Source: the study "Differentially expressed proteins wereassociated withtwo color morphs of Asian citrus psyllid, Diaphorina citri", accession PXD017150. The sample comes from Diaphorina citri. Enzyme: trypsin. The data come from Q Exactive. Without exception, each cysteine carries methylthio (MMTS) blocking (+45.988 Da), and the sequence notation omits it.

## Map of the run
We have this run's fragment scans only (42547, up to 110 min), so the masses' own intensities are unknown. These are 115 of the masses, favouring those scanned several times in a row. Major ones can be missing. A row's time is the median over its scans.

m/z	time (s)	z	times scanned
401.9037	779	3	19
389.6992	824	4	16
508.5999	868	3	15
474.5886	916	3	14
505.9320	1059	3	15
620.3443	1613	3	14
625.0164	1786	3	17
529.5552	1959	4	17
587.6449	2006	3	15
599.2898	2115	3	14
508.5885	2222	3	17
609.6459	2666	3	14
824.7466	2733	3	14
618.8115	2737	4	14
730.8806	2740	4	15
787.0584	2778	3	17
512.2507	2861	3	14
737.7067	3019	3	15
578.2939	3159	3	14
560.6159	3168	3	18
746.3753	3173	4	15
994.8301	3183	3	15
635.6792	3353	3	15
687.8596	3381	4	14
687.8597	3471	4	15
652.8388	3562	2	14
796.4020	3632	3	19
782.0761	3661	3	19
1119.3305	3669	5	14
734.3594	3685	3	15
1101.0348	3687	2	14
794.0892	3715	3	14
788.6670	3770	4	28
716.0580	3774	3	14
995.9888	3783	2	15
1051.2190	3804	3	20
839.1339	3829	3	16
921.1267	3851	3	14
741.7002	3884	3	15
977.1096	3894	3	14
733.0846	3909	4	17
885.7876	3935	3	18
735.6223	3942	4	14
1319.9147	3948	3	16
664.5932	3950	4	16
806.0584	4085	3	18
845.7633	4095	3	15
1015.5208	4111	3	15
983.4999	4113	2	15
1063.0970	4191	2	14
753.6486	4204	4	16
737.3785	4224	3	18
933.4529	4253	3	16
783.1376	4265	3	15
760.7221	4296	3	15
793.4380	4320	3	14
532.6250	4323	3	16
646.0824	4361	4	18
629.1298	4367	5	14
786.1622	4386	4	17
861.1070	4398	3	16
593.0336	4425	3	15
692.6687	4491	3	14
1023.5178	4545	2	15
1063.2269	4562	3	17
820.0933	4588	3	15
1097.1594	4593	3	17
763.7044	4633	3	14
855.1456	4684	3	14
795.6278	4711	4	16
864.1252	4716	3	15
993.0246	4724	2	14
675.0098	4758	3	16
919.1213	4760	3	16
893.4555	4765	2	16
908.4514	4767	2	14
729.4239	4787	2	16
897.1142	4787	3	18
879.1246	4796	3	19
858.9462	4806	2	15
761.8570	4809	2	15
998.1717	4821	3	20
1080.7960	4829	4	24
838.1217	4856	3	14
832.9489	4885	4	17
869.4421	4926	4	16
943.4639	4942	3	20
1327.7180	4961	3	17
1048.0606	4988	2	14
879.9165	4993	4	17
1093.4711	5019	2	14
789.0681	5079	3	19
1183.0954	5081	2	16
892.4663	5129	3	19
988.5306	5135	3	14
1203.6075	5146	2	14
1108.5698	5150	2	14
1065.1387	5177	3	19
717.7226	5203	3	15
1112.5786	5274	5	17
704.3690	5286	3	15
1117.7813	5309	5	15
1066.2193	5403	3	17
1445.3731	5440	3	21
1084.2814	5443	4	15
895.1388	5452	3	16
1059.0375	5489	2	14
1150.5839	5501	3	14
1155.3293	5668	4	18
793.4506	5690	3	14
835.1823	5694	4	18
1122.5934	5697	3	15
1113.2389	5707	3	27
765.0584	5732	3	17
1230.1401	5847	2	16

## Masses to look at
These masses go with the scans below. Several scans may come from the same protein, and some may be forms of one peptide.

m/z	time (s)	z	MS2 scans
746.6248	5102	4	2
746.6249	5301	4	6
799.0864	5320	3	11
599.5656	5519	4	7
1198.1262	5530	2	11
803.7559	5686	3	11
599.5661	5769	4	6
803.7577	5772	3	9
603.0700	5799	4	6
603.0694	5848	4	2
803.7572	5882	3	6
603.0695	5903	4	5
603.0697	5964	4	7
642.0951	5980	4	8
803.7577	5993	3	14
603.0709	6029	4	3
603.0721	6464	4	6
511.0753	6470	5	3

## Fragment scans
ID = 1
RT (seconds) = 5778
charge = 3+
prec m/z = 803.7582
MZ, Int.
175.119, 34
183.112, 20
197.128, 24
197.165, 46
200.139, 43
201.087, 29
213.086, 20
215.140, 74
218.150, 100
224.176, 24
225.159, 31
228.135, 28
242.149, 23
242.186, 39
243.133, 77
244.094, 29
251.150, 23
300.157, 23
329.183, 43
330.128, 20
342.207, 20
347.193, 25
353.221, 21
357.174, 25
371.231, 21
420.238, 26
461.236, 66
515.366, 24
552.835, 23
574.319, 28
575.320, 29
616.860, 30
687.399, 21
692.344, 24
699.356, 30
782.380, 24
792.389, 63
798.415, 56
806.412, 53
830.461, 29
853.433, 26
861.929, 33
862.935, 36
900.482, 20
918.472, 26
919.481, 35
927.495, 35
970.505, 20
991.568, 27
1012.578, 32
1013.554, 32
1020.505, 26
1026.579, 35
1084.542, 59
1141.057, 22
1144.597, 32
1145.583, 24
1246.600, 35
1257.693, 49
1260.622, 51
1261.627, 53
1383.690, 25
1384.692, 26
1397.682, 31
Matched peaks: 218.150 y2 +AK | 347.193 y3 +E | 461.236 y4 +N | 574.319 y5 +L | 687.399 y6 +L | 830.461 y7 +E(+14.02) | 1260.622 y11 | 1397.682 y12 +H | 699.356 y12++ | 806.412 y14++ +TL | 1084.542 y19++ | 242.186 b2 +KL | 371.231 b3 +E | 1012.578 b9 | 575.320 b10++ +H | 861.929 b15++ | 918.472 b16++ +L | 200.139 y2-H2O | 329.183 y3-H2O | 224.176 b2-H2O | 225.159 b2-NH3 | 353.221 b3-H2O | 300.157 internal LEG | 357.174 internal LNE | 1261.627 y11 isotope
Shortlist:
  KLEGELQTLHSDLDE(+14.02)LLNEAK | 0.85
Protein: Myosin heavy chain, muscle-like (LOC103512418, A0A3Q0IZQ4)

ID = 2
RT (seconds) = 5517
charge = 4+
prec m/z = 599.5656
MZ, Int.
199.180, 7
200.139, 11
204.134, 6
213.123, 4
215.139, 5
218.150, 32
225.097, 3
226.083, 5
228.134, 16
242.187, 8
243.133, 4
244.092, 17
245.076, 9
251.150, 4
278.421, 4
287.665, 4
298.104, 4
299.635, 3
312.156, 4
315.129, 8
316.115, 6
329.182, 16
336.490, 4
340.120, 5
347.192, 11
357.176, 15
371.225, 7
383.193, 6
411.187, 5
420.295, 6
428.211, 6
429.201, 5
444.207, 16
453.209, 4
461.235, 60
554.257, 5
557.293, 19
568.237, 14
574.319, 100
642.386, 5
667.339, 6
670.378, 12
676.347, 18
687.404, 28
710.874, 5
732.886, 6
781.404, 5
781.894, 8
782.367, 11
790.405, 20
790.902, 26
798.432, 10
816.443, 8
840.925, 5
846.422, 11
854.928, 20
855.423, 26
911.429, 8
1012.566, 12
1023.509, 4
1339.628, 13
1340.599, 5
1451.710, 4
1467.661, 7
Compared with scan 1, the neutral mass is about 14.02 Da lighter. Shared peaks include scan 1's b2, b3, b9, y2, y3, y4, y5 and y6. Moved by the same mass, divided by the ion's charge: that scan's b15++ to 854.928, y7 to 816.443.
Matched peaks: 218.150 y2 +AK | 347.192 y3 +E | 461.235 y4 +N | 574.319 y5 +L | 287.665 y5++ | 687.404 y6 +L | 816.443 y7 +E | 242.187 b2 +KL | 371.225 b3 +E | 557.293 b5 +GE | 670.378 b6 +L | 798.432 b7 +Q | 1012.566 b9 +TL | 676.347 b12++ +HSD | 732.886 b13++ +L | 790.405 b14++ +D | 854.928 b15++ +E | 200.139 y2-H2O | 329.182 y3-H2O | 444.207 y4-NH3 | 790.902 y14-NH3++ | 781.404 b7-NH3 | 667.339 b12-H2O++ | 781.894 b14-NH3++ | 846.422 b15-NH3++ | 642.386 a6 | 215.139 internal TL | 225.097 internal HS | 226.083 internal NE-H2O | 228.134 internal LN | 243.133 internal LE | 244.092 internal NE | 245.076 internal DE | 251.150 internal LH | 298.104 internal EGE-H2O | 315.129 internal NEA | 316.115 internal EGE | 357.176 internal LNE | 428.211 internal GELQ | 429.201 internal LEGE | 453.209 internal LHSD | 855.423 b15++ isotope
Shortlist:
  KLEGELQTLHSDLDELLNEAK | 0.99
Protein: Myosin heavy chain, muscle-like (LOC103512418, A0A3Q0IZQ4)

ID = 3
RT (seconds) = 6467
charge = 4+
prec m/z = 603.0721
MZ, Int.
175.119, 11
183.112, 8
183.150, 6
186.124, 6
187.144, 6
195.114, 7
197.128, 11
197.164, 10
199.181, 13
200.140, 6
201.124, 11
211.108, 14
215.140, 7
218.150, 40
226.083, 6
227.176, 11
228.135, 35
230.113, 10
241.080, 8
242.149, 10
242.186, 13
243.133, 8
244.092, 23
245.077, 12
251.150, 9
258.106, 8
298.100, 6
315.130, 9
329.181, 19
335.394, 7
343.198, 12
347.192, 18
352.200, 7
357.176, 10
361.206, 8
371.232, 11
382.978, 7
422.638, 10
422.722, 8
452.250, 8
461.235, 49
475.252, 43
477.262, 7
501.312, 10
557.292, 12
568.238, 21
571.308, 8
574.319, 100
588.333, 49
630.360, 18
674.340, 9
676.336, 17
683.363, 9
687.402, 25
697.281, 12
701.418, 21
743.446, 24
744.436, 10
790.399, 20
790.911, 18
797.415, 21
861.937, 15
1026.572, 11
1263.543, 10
Matched peaks: 218.150 y2 +AK | 347.192 y3 +E | 461.235 y4 +N | 574.319 y5 +L | 687.402 y6 +L | 242.186 b2 +KL | 371.232 b3 +E | 571.308 b5 +GE(+14.02) | 797.415 b14++ | 861.937 b15++ +E | 200.140 y2-H2O | 201.124 y2-NH3 | 329.181 y3-H2O | 557.292 y5-NH3 | 790.399 y14-H2O++ | 315.130 internal NEA | 343.198 internal LQT | 352.200 internal TLH | 357.176 internal LNE
Shortlist:
  KLEGE(+14.02)LQTLHSDLDELLNEAK | 0.50
  KLEGELQTLHSDLDE(+14.02)LLNEAK | 0.15
  KLE(+14.02)GELQTLHSDLDELLNEAK | 0.15
The doubt is over which residue is modified.
Protein: Myosin heavy chain, muscle-like (LOC103512418, A0A3Q0IZQ4), if the peptide is right

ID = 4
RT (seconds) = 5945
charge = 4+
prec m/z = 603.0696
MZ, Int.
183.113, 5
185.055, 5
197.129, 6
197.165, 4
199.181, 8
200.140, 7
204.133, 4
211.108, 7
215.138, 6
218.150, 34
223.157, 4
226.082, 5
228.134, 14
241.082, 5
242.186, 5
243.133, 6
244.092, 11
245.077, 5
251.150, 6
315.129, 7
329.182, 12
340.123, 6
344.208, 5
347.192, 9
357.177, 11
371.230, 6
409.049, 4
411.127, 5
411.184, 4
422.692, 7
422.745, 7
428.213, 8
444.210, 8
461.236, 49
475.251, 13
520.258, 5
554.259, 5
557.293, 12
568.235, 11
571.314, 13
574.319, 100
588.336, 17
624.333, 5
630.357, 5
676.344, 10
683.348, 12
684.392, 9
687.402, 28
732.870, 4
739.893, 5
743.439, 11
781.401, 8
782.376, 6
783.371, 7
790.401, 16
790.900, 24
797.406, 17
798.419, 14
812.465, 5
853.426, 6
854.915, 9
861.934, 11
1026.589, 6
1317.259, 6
Same neutral mass as scan 1, at another charge, but 3 min later. A modification may sit on another residue here, which would move the fragments between the two sites. Shared peaks include scan 1's b2, b3, b15++, y2, y3, y4, y5 and y6.
Matched peaks: 218.150 y2 +AK | 347.192 y3 +E | 461.236 y4 +N | 574.319 y5 +L | 687.402 y6 +L | 344.208 y6++ | 242.186 b2 +KL | 371.230 b3 +E | 571.314 b5 +GE(+14.02) | 684.392 b6 +L | 812.465 b7 +Q | 1026.589 b9 +TL | 683.348 b12++ +HSD | 739.893 b13++ +L | 797.406 b14++ +D | 861.934 b15++ +E | 200.140 y2-H2O | 329.182 y3-H2O | 444.210 y4-NH3 | 557.293 y5-NH3 | 790.401 y14-H2O++ | 790.900 y14-NH3++ | 854.915 y15-NH3++ | 853.426 b15-NH3++ | 197.129 internal TL-H2O | 215.138 internal TL | 223.157 internal LH-CO | 226.082 internal NE-H2O | 228.134 internal LN | 243.133 internal LE | 244.092 internal NE | 245.077 internal DE | 251.150 internal LH | 315.129 internal NEA | 340.123 internal HSD | 357.177 internal LNE | 428.213 internal LNEA
Shortlist:
  KLEGE(+14.02)LQTLHSDLDELLNEAK | 0.75
  KLE(+14.02)GELQTLHSDLDELLNEAK | 0.15
The doubt is over which residue is modified.
Protein: Myosin heavy chain, muscle-like (LOC103512418, A0A3Q0IZQ4)

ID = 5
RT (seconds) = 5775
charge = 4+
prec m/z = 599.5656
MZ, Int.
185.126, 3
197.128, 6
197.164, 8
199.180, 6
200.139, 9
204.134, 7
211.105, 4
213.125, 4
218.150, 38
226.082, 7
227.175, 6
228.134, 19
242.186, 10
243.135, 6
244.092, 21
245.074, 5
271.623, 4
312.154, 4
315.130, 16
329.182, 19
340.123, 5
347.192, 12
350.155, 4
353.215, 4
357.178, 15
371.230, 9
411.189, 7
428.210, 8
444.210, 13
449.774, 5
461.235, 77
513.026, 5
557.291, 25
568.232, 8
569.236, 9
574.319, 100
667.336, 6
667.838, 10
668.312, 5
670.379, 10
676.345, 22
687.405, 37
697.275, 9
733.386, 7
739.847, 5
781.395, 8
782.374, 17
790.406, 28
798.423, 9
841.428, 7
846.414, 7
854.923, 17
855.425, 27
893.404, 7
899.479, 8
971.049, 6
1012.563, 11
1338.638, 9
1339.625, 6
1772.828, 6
The same precursor as scan 2, but 4 min later. The peaks in common include scan 2's b12++, b14++, b15++, y2, y3, y4, y5 and y6.
Matched peaks: 218.150 y2 +AK | 347.192 y3 +E | 461.235 y4 +N | 574.319 y5 +L | 687.405 y6 +L | 242.186 b2 +KL | 371.230 b3 +E | 557.291 b5 +GE | 670.379 b6 +L | 798.423 b7 +Q | 899.479 b8 +T | 1012.563 b9 +L | 676.345 b12++ +HSD | 790.406 b14++ +LD | 854.923 b15++ +E | 200.139 y2-H2O | 329.182 y3-H2O | 444.210 y4-NH3 | 353.215 b3-H2O | 781.395 b7-NH3 | 667.336 b12-H2O++ | 667.838 b12-NH3++ | 846.414 b15-NH3++ | 199.180 internal LL-CO | 226.082 internal NE-H2O | 227.175 internal LL | 228.134 internal LN | 243.135 internal LE | 244.092 internal NE | 245.074 internal DE | 315.130 internal NEA | 340.123 internal HSD | 357.178 internal LNE | 855.425 b15++ isotope
Shortlist:
  KLEGELQTLHSDLDELLNEAK | 0.99
Protein: Myosin heavy chain, muscle-like (LOC103512418, A0A3Q0IZQ4)

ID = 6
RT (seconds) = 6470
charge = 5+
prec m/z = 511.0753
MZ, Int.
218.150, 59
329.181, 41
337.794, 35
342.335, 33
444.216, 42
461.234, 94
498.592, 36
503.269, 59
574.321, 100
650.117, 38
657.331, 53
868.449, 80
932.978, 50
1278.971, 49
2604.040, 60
Compared with scan 2, this peptide measures about 156.11 Da heavier. Recurring here: that scan's y2, y4 and y5. Shifted by that mass, divided by the ion's charge: scan 2's b14++ to 868.449 (b15++ here), b15++ to 932.978 (b16++ here).
Matched peaks: 218.150 y2 +AK | 461.234 y4 +NE | 574.321 y5 +L | 503.269 b13+++ | 868.449 b15++ +LD | 932.978 b16++ +E | 329.181 y3-H2O | 444.216 y4-NH3
Shortlist:
  RKLEGELQTLHSDLDELLNEAK | 0.90
Protein: Myosin heavy chain, muscle-like (LOC103512418, A0A3Q0IZQ4)

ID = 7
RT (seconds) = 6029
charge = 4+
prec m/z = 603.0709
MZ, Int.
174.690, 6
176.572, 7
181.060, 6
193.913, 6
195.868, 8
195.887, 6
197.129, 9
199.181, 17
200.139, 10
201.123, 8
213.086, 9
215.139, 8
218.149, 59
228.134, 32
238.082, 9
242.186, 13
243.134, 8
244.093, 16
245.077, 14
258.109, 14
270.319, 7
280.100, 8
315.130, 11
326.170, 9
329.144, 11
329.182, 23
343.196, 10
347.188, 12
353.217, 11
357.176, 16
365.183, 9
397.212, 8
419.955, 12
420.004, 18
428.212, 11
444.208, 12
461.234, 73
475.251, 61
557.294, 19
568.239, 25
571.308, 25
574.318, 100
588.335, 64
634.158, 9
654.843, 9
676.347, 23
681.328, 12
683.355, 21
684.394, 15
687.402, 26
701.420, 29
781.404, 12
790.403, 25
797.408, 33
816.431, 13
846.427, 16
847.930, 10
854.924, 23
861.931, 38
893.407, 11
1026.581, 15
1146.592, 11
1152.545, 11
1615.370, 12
The same neutral mass as scan 1, in a different charge state, but 4 min later. A modification may sit on another residue here, which would move the fragments between the two sites. The peaks in common include that scan's b2, b15++, y2, y3, y4, y5 and y6.
Matched peaks: 218.149 y2 +AK | 347.188 y3 +E | 461.234 y4 +N | 574.318 y5 +L | 687.402 y6 +L | 242.186 b2 +KL | 571.308 b5 +EGE(+14.02) | 684.394 b6 +L | 1026.581 b9 +QTL | 683.355 b12++ +HSD | 797.408 b14++ +LD | 861.931 b15++ +E | 200.139 y2-H2O | 201.123 y2-NH3 | 329.182 y3-H2O | 444.208 y4-NH3 | 557.294 y5-NH3 | 790.403 y14-H2O++ | 854.924 y15-NH3++ | 353.217 b3-H2O | 197.129 internal TL-H2O | 215.139 internal TL | 228.134 internal LN | 243.134 internal LE | 244.093 internal NE | 245.077 internal DE | 315.130 internal NEA | 343.196 internal LQT | 357.176 internal LNE | 428.212 internal LNEA
Shortlist:
  KLEGE(+14.02)LQTLHSDLDELLNEAK | 0.70
  KLE(+14.02)GELQTLHSDLDELLNEAK | 0.15
The doubt is over which residue is modified.
Protein: Myosin heavy chain, muscle-like (LOC103512418, A0A3Q0IZQ4)

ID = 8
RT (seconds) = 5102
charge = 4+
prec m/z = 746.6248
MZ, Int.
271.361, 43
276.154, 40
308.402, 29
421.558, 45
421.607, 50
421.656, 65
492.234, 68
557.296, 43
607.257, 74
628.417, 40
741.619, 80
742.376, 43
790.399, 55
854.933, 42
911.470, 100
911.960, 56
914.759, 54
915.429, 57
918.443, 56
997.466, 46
Against scan 2, the neutral mass is about 588.24 Da heavier. Recurring here: scan 2's b5, b14++ and b15++.
Matched peaks: 276.154 y2 +EK | 492.234 y4 +SE | 607.257 y5 +N(+0.98) | 914.759 y24+++ | 557.296 b5 | 790.399 b14++ | 854.933 b15++ +E | 911.470 b16++ +L | 742.376 prec-NH3++++
Shortlist:
  KLEGELQTLHSDLDELLNEAKN(+0.98)SEEK | 0.75
Protein: Myosin heavy chain, muscle-like (LOC103512418, A0A3Q0IZQ4), if the peptide is right

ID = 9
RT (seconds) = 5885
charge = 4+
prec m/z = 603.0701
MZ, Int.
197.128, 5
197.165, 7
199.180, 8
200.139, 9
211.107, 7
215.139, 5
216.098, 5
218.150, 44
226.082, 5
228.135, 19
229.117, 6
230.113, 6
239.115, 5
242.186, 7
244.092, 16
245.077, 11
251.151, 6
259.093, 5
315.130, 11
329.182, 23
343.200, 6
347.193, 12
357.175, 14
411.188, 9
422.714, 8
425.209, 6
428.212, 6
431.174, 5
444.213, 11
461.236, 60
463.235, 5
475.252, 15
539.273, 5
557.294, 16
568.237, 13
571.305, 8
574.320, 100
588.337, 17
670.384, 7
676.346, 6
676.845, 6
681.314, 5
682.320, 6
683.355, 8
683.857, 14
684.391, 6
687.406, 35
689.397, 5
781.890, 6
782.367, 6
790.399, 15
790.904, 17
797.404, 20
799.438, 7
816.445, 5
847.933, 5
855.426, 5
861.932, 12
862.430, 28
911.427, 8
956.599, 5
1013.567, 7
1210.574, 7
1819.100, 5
Matched peaks: no assignments
Shortlist: no confident match

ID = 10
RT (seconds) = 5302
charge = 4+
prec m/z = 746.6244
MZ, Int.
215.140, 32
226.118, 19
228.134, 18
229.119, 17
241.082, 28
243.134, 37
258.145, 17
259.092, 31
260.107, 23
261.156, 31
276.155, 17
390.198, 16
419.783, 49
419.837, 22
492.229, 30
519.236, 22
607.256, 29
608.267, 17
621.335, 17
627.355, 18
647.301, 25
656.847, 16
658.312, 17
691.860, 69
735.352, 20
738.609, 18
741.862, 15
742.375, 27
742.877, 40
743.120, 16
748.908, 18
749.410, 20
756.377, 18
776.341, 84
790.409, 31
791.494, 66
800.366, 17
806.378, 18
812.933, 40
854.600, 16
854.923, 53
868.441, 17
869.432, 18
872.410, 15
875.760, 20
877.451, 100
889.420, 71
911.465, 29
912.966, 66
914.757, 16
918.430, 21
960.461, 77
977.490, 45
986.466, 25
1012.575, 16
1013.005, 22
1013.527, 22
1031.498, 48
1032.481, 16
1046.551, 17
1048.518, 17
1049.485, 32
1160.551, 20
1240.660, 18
Relative to scan 2, the neutral mass is about 588.24 Da heavier. Recurring here: that scan's b9, b14++ and b15++. Moved by the same mass: scan 2's y2 to 806.378 (y7 here), y4 to 1049.485 (y9 here).
Matched peaks: 276.155 y2 +EK | 492.229 y4 +SE | 607.256 y5 +N(+0.98) | 735.352 y6 +K | 806.378 y7 +A | 1049.485 y9 +NE | 986.466 y17++ | 914.757 y24+++ | 1012.575 b9 | 790.409 b14++ | 854.923 b15++ +E | 911.465 b16++ +L | 258.145 y2-H2O | 742.375 prec-NH3++++
Shortlist:
  KLEGELQTLHSDLDELLNEAKN(+0.98)SEEK | 0.90
Protein: Myosin heavy chain, muscle-like (LOC103512418, A0A3Q0IZQ4)

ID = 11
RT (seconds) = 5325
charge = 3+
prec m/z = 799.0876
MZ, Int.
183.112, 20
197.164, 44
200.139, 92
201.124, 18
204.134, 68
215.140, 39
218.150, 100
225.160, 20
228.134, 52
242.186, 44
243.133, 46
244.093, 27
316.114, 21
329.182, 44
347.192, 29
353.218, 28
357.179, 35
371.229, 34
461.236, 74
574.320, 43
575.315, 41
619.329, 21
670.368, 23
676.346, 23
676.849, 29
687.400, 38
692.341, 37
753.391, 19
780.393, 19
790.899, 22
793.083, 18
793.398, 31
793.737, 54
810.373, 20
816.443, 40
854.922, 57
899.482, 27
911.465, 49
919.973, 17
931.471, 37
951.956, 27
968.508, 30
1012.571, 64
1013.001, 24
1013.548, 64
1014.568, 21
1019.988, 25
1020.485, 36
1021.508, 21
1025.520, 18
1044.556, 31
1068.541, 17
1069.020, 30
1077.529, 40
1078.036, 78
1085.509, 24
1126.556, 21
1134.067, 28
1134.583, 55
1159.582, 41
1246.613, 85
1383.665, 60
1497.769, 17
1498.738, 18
Same neutral mass as scan 2, in a different charge state, but 3 min earlier. The peaks in common include scan 2's b12++, b15++, y2, y3, y4, y5, y6 and y7.
Matched peaks: 218.150 y2 +AK | 347.192 y3 +E | 461.236 y4 +N | 574.320 y5 +L | 687.400 y6 +L | 816.443 y7 +E | 931.471 y8 +D | 1044.556 y9 +L | 1159.582 y10 +D | 1246.613 y11 +S | 1383.665 y12 +H | 692.341 y12++ | 919.973 y16++ | 1013.001 y18++ +GE | 1077.529 y19++ +E | 1134.067 y20++ +L | 242.186 b2 +KL | 371.229 b3 +E | 899.482 b8 | 1012.571 b9 +L | 575.315 b10++ +H | 676.346 b12++ +SD | 854.922 b15++ +LDE | 911.465 b16++ +L | 200.139 y2-H2O | 201.124 y2-NH3 | 329.182 y3-H2O | 790.899 y14-NH3++ | 1069.020 y19-NH3++ | 225.160 b2-NH3 | 353.218 b3-H2O | 793.083 prec-H2O+++ | 793.398 prec-NH3+++ | 215.140 internal TL | 228.134 internal LN | 243.133 internal LE | 244.093 internal NE | 316.114 internal EGE | 357.179 internal LNE | 676.849 b12++ isotope | 793.737 prec-NH3+++ isotope | 1078.036 y19++ isotope
Shortlist:
  KLEGELQTLHSDLDELLNEAK | 0.99
Protein: Myosin heavy chain, muscle-like (LOC103512418, A0A3Q0IZQ4)

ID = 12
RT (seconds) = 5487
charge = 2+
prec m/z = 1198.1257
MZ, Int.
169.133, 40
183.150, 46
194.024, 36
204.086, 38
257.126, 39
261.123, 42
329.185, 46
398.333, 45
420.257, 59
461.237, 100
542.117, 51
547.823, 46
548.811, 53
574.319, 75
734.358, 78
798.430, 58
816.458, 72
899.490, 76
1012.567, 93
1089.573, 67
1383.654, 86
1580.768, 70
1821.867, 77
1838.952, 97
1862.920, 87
Same neutral mass as scan 2, at another charge and at about the same time. Shared peaks include scan 2's b7, b9, y4, y5 and y7.
Matched peaks: 461.237 y4 | 574.319 y5 +L | 816.458 y7 +EL | 1383.654 y12 | 1838.952 y16 | 798.430 b7 | 899.490 b8 +T | 1012.567 b9 +L | 329.185 y3-H2O | 1580.768 y14-NH3
Shortlist:
  KLEGELQTLHSDLDELLNEAK | 0.90
Protein: Myosin heavy chain, muscle-like (LOC103512418, A0A3Q0IZQ4)

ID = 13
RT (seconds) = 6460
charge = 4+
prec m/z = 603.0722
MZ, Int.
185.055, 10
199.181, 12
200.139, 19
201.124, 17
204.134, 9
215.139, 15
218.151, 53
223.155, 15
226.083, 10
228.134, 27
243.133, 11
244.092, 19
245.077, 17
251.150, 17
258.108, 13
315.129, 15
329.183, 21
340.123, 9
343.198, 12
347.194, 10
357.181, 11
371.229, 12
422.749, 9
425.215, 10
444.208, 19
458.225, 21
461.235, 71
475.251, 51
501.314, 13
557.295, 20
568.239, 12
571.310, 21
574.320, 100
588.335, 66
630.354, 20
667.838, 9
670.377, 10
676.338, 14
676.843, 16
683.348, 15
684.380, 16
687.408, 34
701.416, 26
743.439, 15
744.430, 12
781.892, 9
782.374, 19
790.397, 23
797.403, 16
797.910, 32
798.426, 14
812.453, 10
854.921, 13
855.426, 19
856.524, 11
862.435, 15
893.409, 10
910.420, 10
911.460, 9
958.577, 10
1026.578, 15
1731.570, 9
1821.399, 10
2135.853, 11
Matched peaks: no assignments
Shortlist: unassigned

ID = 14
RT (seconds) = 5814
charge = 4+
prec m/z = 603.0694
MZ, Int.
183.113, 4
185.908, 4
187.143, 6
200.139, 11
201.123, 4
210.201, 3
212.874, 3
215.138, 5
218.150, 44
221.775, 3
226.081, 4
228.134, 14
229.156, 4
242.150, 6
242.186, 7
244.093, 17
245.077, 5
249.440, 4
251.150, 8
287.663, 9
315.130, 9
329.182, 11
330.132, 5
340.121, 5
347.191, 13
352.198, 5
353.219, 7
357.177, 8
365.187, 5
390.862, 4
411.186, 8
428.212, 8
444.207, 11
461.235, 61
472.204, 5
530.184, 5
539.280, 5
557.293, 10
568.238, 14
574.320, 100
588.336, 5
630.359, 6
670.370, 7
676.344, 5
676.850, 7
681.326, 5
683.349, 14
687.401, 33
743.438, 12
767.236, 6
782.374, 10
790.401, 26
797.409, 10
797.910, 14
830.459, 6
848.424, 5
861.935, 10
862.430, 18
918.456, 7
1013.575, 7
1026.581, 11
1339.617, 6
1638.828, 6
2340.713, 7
Same neutral mass as scan 1, in a different charge state. The peaks in common include that scan's b2, b15++, y2, y3, y4, y5, y6 and y7.
Matched peaks: 218.150 y2 +AK | 347.191 y3 +E | 461.235 y4 +N | 574.320 y5 +L | 287.663 y5++ | 687.401 y6 +L | 830.459 y7 +E(+14.02) | 242.186 b2 +KL | 557.293 b5 +EGE | 670.370 b6 +L | 676.344 b12++ | 790.401 b14++ +LD | 861.935 b15++ +E(+14.02) | 200.139 y2-H2O | 201.123 y2-NH3 | 329.182 y3-H2O | 444.207 y4-NH3 | 797.409 y14-H2O++ | 797.910 y14-NH3++ | 353.219 b3-H2O | 539.280 b5-H2O | 187.143 internal TL-CO | 215.138 internal TL | 226.081 internal NE-H2O | 228.134 internal LN | 242.150 internal LQ | 244.093 internal NE | 251.150 internal LH | 315.130 internal NEA | 352.198 internal TLH | 357.177 internal LNE | 428.212 internal GELQ | 676.850 b12++ isotope | 862.430 b15++ isotope
Shortlist:
  KLEGELQTLHSDLDE(+14.02)LLNEAK | 0.85
Protein: Myosin heavy chain, muscle-like (LOC103512418, A0A3Q0IZQ4)

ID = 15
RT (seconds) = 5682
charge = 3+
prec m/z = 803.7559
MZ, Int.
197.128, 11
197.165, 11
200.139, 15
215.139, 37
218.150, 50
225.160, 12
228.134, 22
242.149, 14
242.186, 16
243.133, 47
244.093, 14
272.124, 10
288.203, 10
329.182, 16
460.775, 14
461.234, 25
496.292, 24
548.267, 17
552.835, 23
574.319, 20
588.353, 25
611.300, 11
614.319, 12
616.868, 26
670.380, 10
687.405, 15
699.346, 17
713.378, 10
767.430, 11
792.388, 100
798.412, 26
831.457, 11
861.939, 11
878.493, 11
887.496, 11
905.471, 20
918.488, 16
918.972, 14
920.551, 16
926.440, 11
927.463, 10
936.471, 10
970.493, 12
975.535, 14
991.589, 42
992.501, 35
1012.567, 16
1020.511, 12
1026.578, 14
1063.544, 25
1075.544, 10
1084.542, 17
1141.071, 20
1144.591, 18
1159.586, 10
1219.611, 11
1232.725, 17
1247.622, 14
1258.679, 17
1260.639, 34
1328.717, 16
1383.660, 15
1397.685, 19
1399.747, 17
Matched peaks: no assignments
Shortlist: unknown

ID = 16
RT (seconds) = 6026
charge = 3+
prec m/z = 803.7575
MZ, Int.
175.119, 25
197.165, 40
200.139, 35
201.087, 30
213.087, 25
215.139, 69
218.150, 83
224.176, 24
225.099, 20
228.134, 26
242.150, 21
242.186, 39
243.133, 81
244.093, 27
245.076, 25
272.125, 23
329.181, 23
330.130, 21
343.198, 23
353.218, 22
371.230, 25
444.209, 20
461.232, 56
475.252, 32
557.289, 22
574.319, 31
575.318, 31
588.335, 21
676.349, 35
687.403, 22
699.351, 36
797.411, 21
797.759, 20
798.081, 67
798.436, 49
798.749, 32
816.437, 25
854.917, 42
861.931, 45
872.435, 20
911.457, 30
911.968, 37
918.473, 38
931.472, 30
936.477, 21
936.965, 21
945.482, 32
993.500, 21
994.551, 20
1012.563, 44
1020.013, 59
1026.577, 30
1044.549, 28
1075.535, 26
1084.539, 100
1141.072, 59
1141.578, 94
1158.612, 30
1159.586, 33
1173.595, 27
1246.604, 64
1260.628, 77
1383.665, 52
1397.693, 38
Matched peaks: no assignments
Shortlist: no confident match

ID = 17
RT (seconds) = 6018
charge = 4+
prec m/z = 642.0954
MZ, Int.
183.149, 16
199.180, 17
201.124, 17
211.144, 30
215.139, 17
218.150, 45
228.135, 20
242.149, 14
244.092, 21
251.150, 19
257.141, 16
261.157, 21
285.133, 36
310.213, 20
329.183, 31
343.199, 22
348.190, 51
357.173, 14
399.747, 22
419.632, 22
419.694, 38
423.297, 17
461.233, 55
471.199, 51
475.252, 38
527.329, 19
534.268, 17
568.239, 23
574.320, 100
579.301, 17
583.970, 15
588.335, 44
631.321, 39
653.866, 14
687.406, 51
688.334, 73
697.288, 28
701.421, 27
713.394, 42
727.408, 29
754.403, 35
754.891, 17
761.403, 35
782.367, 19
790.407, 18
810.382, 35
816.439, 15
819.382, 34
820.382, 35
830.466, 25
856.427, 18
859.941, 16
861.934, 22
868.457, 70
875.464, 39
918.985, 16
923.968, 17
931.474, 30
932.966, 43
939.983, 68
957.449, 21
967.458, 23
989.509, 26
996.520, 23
Matched peaks: 218.150 y2 +AK | 461.233 y4 +NE | 574.320 y5 +L | 687.406 y6 +L | 816.439 y7 +E | 931.474 y8 +D | 527.329 b4 | 713.394 b6 +GE | 761.403 b13++ | 875.464 b15++ +LD | 583.970 b15+++ | 939.983 b16++ +E | 996.520 b17++ +L | 201.124 y2-NH3 | 329.183 y3-H2O | 861.934 y15-NH3++ | 348.190 b6-H2O++ | 343.199 internal LQT
Shortlist:
  RKLEGELQTLHSD(+14.02)LDELLNEAK | 0.15
  RKLEGE(+14.02)LQTLHSDLDELLNEAK | 0.10
The doubt is over which residue is modified.
Protein: Myosin heavy chain, muscle-like (LOC103512418, A0A3Q0IZQ4), if the peptide is right

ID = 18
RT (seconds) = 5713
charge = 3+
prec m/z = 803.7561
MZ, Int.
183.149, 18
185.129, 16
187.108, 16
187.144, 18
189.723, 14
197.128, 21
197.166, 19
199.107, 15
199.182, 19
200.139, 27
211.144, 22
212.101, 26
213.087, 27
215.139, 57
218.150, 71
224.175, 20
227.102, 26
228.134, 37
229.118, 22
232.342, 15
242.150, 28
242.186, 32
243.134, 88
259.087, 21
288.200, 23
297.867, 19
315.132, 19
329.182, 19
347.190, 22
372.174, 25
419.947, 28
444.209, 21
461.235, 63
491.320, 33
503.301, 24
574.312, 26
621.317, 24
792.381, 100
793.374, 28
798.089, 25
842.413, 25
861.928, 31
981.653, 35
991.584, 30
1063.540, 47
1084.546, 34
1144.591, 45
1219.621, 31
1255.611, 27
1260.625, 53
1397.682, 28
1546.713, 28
Matched peaks: no assignments
Shortlist: unknown

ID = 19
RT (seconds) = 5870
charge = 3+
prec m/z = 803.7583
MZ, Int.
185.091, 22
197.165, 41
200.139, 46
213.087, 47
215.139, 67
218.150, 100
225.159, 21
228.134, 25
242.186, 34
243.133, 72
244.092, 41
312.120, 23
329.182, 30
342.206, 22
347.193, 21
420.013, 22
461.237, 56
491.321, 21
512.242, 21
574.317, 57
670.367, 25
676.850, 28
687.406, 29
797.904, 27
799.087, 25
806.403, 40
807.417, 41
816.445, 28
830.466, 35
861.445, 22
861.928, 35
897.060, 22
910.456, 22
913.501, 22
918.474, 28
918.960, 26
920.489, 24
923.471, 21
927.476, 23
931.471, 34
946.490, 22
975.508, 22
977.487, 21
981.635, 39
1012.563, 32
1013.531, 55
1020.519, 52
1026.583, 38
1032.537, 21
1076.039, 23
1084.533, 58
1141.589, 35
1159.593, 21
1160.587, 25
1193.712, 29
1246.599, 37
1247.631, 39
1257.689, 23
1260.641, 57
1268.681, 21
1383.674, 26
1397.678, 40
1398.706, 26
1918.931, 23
Matched peaks: no assignments
Shortlist: unassigned

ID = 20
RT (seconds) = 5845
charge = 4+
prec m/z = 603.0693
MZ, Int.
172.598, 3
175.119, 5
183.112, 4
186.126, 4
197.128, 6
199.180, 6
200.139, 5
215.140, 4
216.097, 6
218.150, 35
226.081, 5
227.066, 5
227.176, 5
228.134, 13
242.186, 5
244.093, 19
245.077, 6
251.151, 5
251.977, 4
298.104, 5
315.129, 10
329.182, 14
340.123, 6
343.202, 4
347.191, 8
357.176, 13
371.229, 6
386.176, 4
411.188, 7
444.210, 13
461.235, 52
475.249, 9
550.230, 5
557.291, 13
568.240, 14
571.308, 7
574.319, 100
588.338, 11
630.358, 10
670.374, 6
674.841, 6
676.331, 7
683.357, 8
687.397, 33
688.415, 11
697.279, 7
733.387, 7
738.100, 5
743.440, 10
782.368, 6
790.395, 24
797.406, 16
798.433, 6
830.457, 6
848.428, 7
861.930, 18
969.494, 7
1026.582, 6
Matched peaks: no assignments
Shortlist: unidentified

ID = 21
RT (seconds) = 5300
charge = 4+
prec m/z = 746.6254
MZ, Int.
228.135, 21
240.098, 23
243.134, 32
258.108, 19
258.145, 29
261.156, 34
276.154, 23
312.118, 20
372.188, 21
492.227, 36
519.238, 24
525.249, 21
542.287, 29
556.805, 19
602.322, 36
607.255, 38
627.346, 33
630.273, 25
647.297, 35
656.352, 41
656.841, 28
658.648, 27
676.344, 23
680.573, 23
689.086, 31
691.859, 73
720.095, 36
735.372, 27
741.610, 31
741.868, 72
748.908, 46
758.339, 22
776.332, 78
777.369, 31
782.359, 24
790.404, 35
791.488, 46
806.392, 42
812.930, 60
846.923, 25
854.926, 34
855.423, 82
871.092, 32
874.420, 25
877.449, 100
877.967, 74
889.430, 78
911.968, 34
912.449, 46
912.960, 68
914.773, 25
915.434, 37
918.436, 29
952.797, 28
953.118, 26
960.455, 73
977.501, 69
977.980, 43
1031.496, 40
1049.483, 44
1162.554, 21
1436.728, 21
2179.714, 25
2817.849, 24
The same precursor as scan 10 and at about the same time. Shared peaks include scan 10's b14++, b15++, y2, y4, y5, y7, y9 and y24+++.
Matched peaks: 276.154 y2 +EK | 492.227 y4 +SE | 607.255 y5 +N(+0.98) | 806.392 y7 +AK | 1049.483 y9 +NE | 525.249 y9++ | 1162.554 y10 +L | 874.420 y15++ | 914.773 y24+++ | 676.344 b12++ | 790.404 b14++ +LD | 854.926 b15++ +E | 258.145 y2-H2O
Shortlist:
  KLEGELQTLHSDLDELLNEAKN(+0.98)SEEK | 0.90
Protein: Myosin heavy chain, muscle-like (LOC103512418, A0A3Q0IZQ4)

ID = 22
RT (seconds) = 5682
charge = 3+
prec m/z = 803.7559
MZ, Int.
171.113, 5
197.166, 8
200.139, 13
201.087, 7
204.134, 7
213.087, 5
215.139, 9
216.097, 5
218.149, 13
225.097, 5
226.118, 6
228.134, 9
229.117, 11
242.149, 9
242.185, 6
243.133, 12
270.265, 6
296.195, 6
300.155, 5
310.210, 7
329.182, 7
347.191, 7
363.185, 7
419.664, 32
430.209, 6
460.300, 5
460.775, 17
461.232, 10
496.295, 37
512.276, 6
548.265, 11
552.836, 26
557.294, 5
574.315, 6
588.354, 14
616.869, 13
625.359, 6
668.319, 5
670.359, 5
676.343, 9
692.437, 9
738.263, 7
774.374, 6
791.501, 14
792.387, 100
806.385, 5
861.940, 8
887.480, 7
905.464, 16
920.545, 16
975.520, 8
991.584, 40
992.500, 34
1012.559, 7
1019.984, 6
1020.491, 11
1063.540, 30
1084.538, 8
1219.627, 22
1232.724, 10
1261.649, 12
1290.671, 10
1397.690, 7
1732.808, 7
Matched peaks: no assignments
Shortlist: no peptide assigned

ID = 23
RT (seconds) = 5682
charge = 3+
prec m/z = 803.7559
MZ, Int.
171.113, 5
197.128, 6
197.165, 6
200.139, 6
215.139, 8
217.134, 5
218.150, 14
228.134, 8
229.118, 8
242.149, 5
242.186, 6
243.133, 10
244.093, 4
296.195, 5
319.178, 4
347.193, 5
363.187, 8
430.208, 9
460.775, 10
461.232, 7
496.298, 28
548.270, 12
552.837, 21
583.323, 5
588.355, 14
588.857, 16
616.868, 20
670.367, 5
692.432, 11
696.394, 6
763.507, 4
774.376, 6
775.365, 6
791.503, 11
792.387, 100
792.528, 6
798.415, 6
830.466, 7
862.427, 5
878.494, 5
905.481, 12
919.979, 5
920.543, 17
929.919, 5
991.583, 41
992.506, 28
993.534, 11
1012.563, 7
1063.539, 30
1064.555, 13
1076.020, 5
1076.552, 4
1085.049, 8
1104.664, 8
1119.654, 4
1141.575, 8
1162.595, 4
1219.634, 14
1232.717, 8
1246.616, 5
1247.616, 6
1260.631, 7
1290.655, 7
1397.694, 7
Matched peaks: 218.150 y2 +AK | 347.193 y3 +E | 461.232 y4 +N | 830.466 y7 +E(+14.02)LL | 1260.631 y11 | 1397.694 y12 +H | 242.186 b2 +KL | 670.367 b6 | 1012.563 b9 +QTL | 200.139 y2-H2O | 1076.020 y19-NH3++ | 1219.634 b11-NH3
Shortlist:
  KLEGELQTLHSDLDE(+14.02)LLNEAK | 0.35
Protein: Myosin heavy chain, muscle-like (LOC103512418, A0A3Q0IZQ4), if the peptide is right

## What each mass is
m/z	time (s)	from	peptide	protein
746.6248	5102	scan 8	KLEGELQTLHSDLDELLNEAKN(+0.98)SEEK (uncertain)	Myosin heavy chain, muscle-like (A0A3Q0IZQ4), if the peptide is right
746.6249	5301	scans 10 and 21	KLEGELQTLHSDLDELLNEAKN(+0.98)SEEK	Myosin heavy chain, muscle-like (A0A3Q0IZQ4)
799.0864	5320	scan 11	KLEGELQTLHSDLDELLNEAK	Myosin heavy chain, muscle-like (A0A3Q0IZQ4)
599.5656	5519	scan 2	KLEGELQTLHSDLDELLNEAK	Myosin heavy chain, muscle-like (A0A3Q0IZQ4)
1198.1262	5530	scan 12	KLEGELQTLHSDLDELLNEAK	Myosin heavy chain, muscle-like (A0A3Q0IZQ4)
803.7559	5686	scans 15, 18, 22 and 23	KLEGELQTLHSDLDE(+14.02)LLNEAK (only a guess)	Myosin heavy chain, muscle-like (A0A3Q0IZQ4), if the peptide is right
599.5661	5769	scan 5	KLEGELQTLHSDLDELLNEAK	Myosin heavy chain, muscle-like (A0A3Q0IZQ4)
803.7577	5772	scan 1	KLEGELQTLHSDLDE(+14.02)LLNEAK	Myosin heavy chain, muscle-like (A0A3Q0IZQ4)
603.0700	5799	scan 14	KLEGELQTLHSDLDE(+14.02)LLNEAK	Myosin heavy chain, muscle-like (A0A3Q0IZQ4)
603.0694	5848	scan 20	unlabelled	-
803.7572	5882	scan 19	unlabelled	-
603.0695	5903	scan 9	unlabelled	-
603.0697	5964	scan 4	KLEGE(+14.02)LQTLHSDLDELLNEAK (site uncertain)	Myosin heavy chain, muscle-like (A0A3Q0IZQ4)
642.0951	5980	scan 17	RKLEGELQTLHSD(+14.02)LDELLNEAK (only a guess)	Myosin heavy chain, muscle-like (A0A3Q0IZQ4), if the peptide is right
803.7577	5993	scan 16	unlabelled	-
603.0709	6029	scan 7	KLEGE(+14.02)LQTLHSDLDELLNEAK (site uncertain)	Myosin heavy chain, muscle-like (A0A3Q0IZQ4)
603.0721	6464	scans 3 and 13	KLEGE(+14.02)LQTLHSDLDELLNEAK (only a guess)	Myosin heavy chain, muscle-like (A0A3Q0IZQ4), if the peptide is right
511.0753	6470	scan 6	RKLEGELQTLHSDLDELLNEAK	Myosin heavy chain, muscle-like (A0A3Q0IZQ4)

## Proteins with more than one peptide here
- Scans 1, 2, 4, 5, 6, 7, 10, 11, 12, 14 and 21: 3 peptides of Myosin heavy chain, muscle-like (LOC103512418, A0A3Q0IZQ4). These scans cover residues 995-1021 of its 1228 residues. Scans 3, 8, 17 and 23 may belong here too.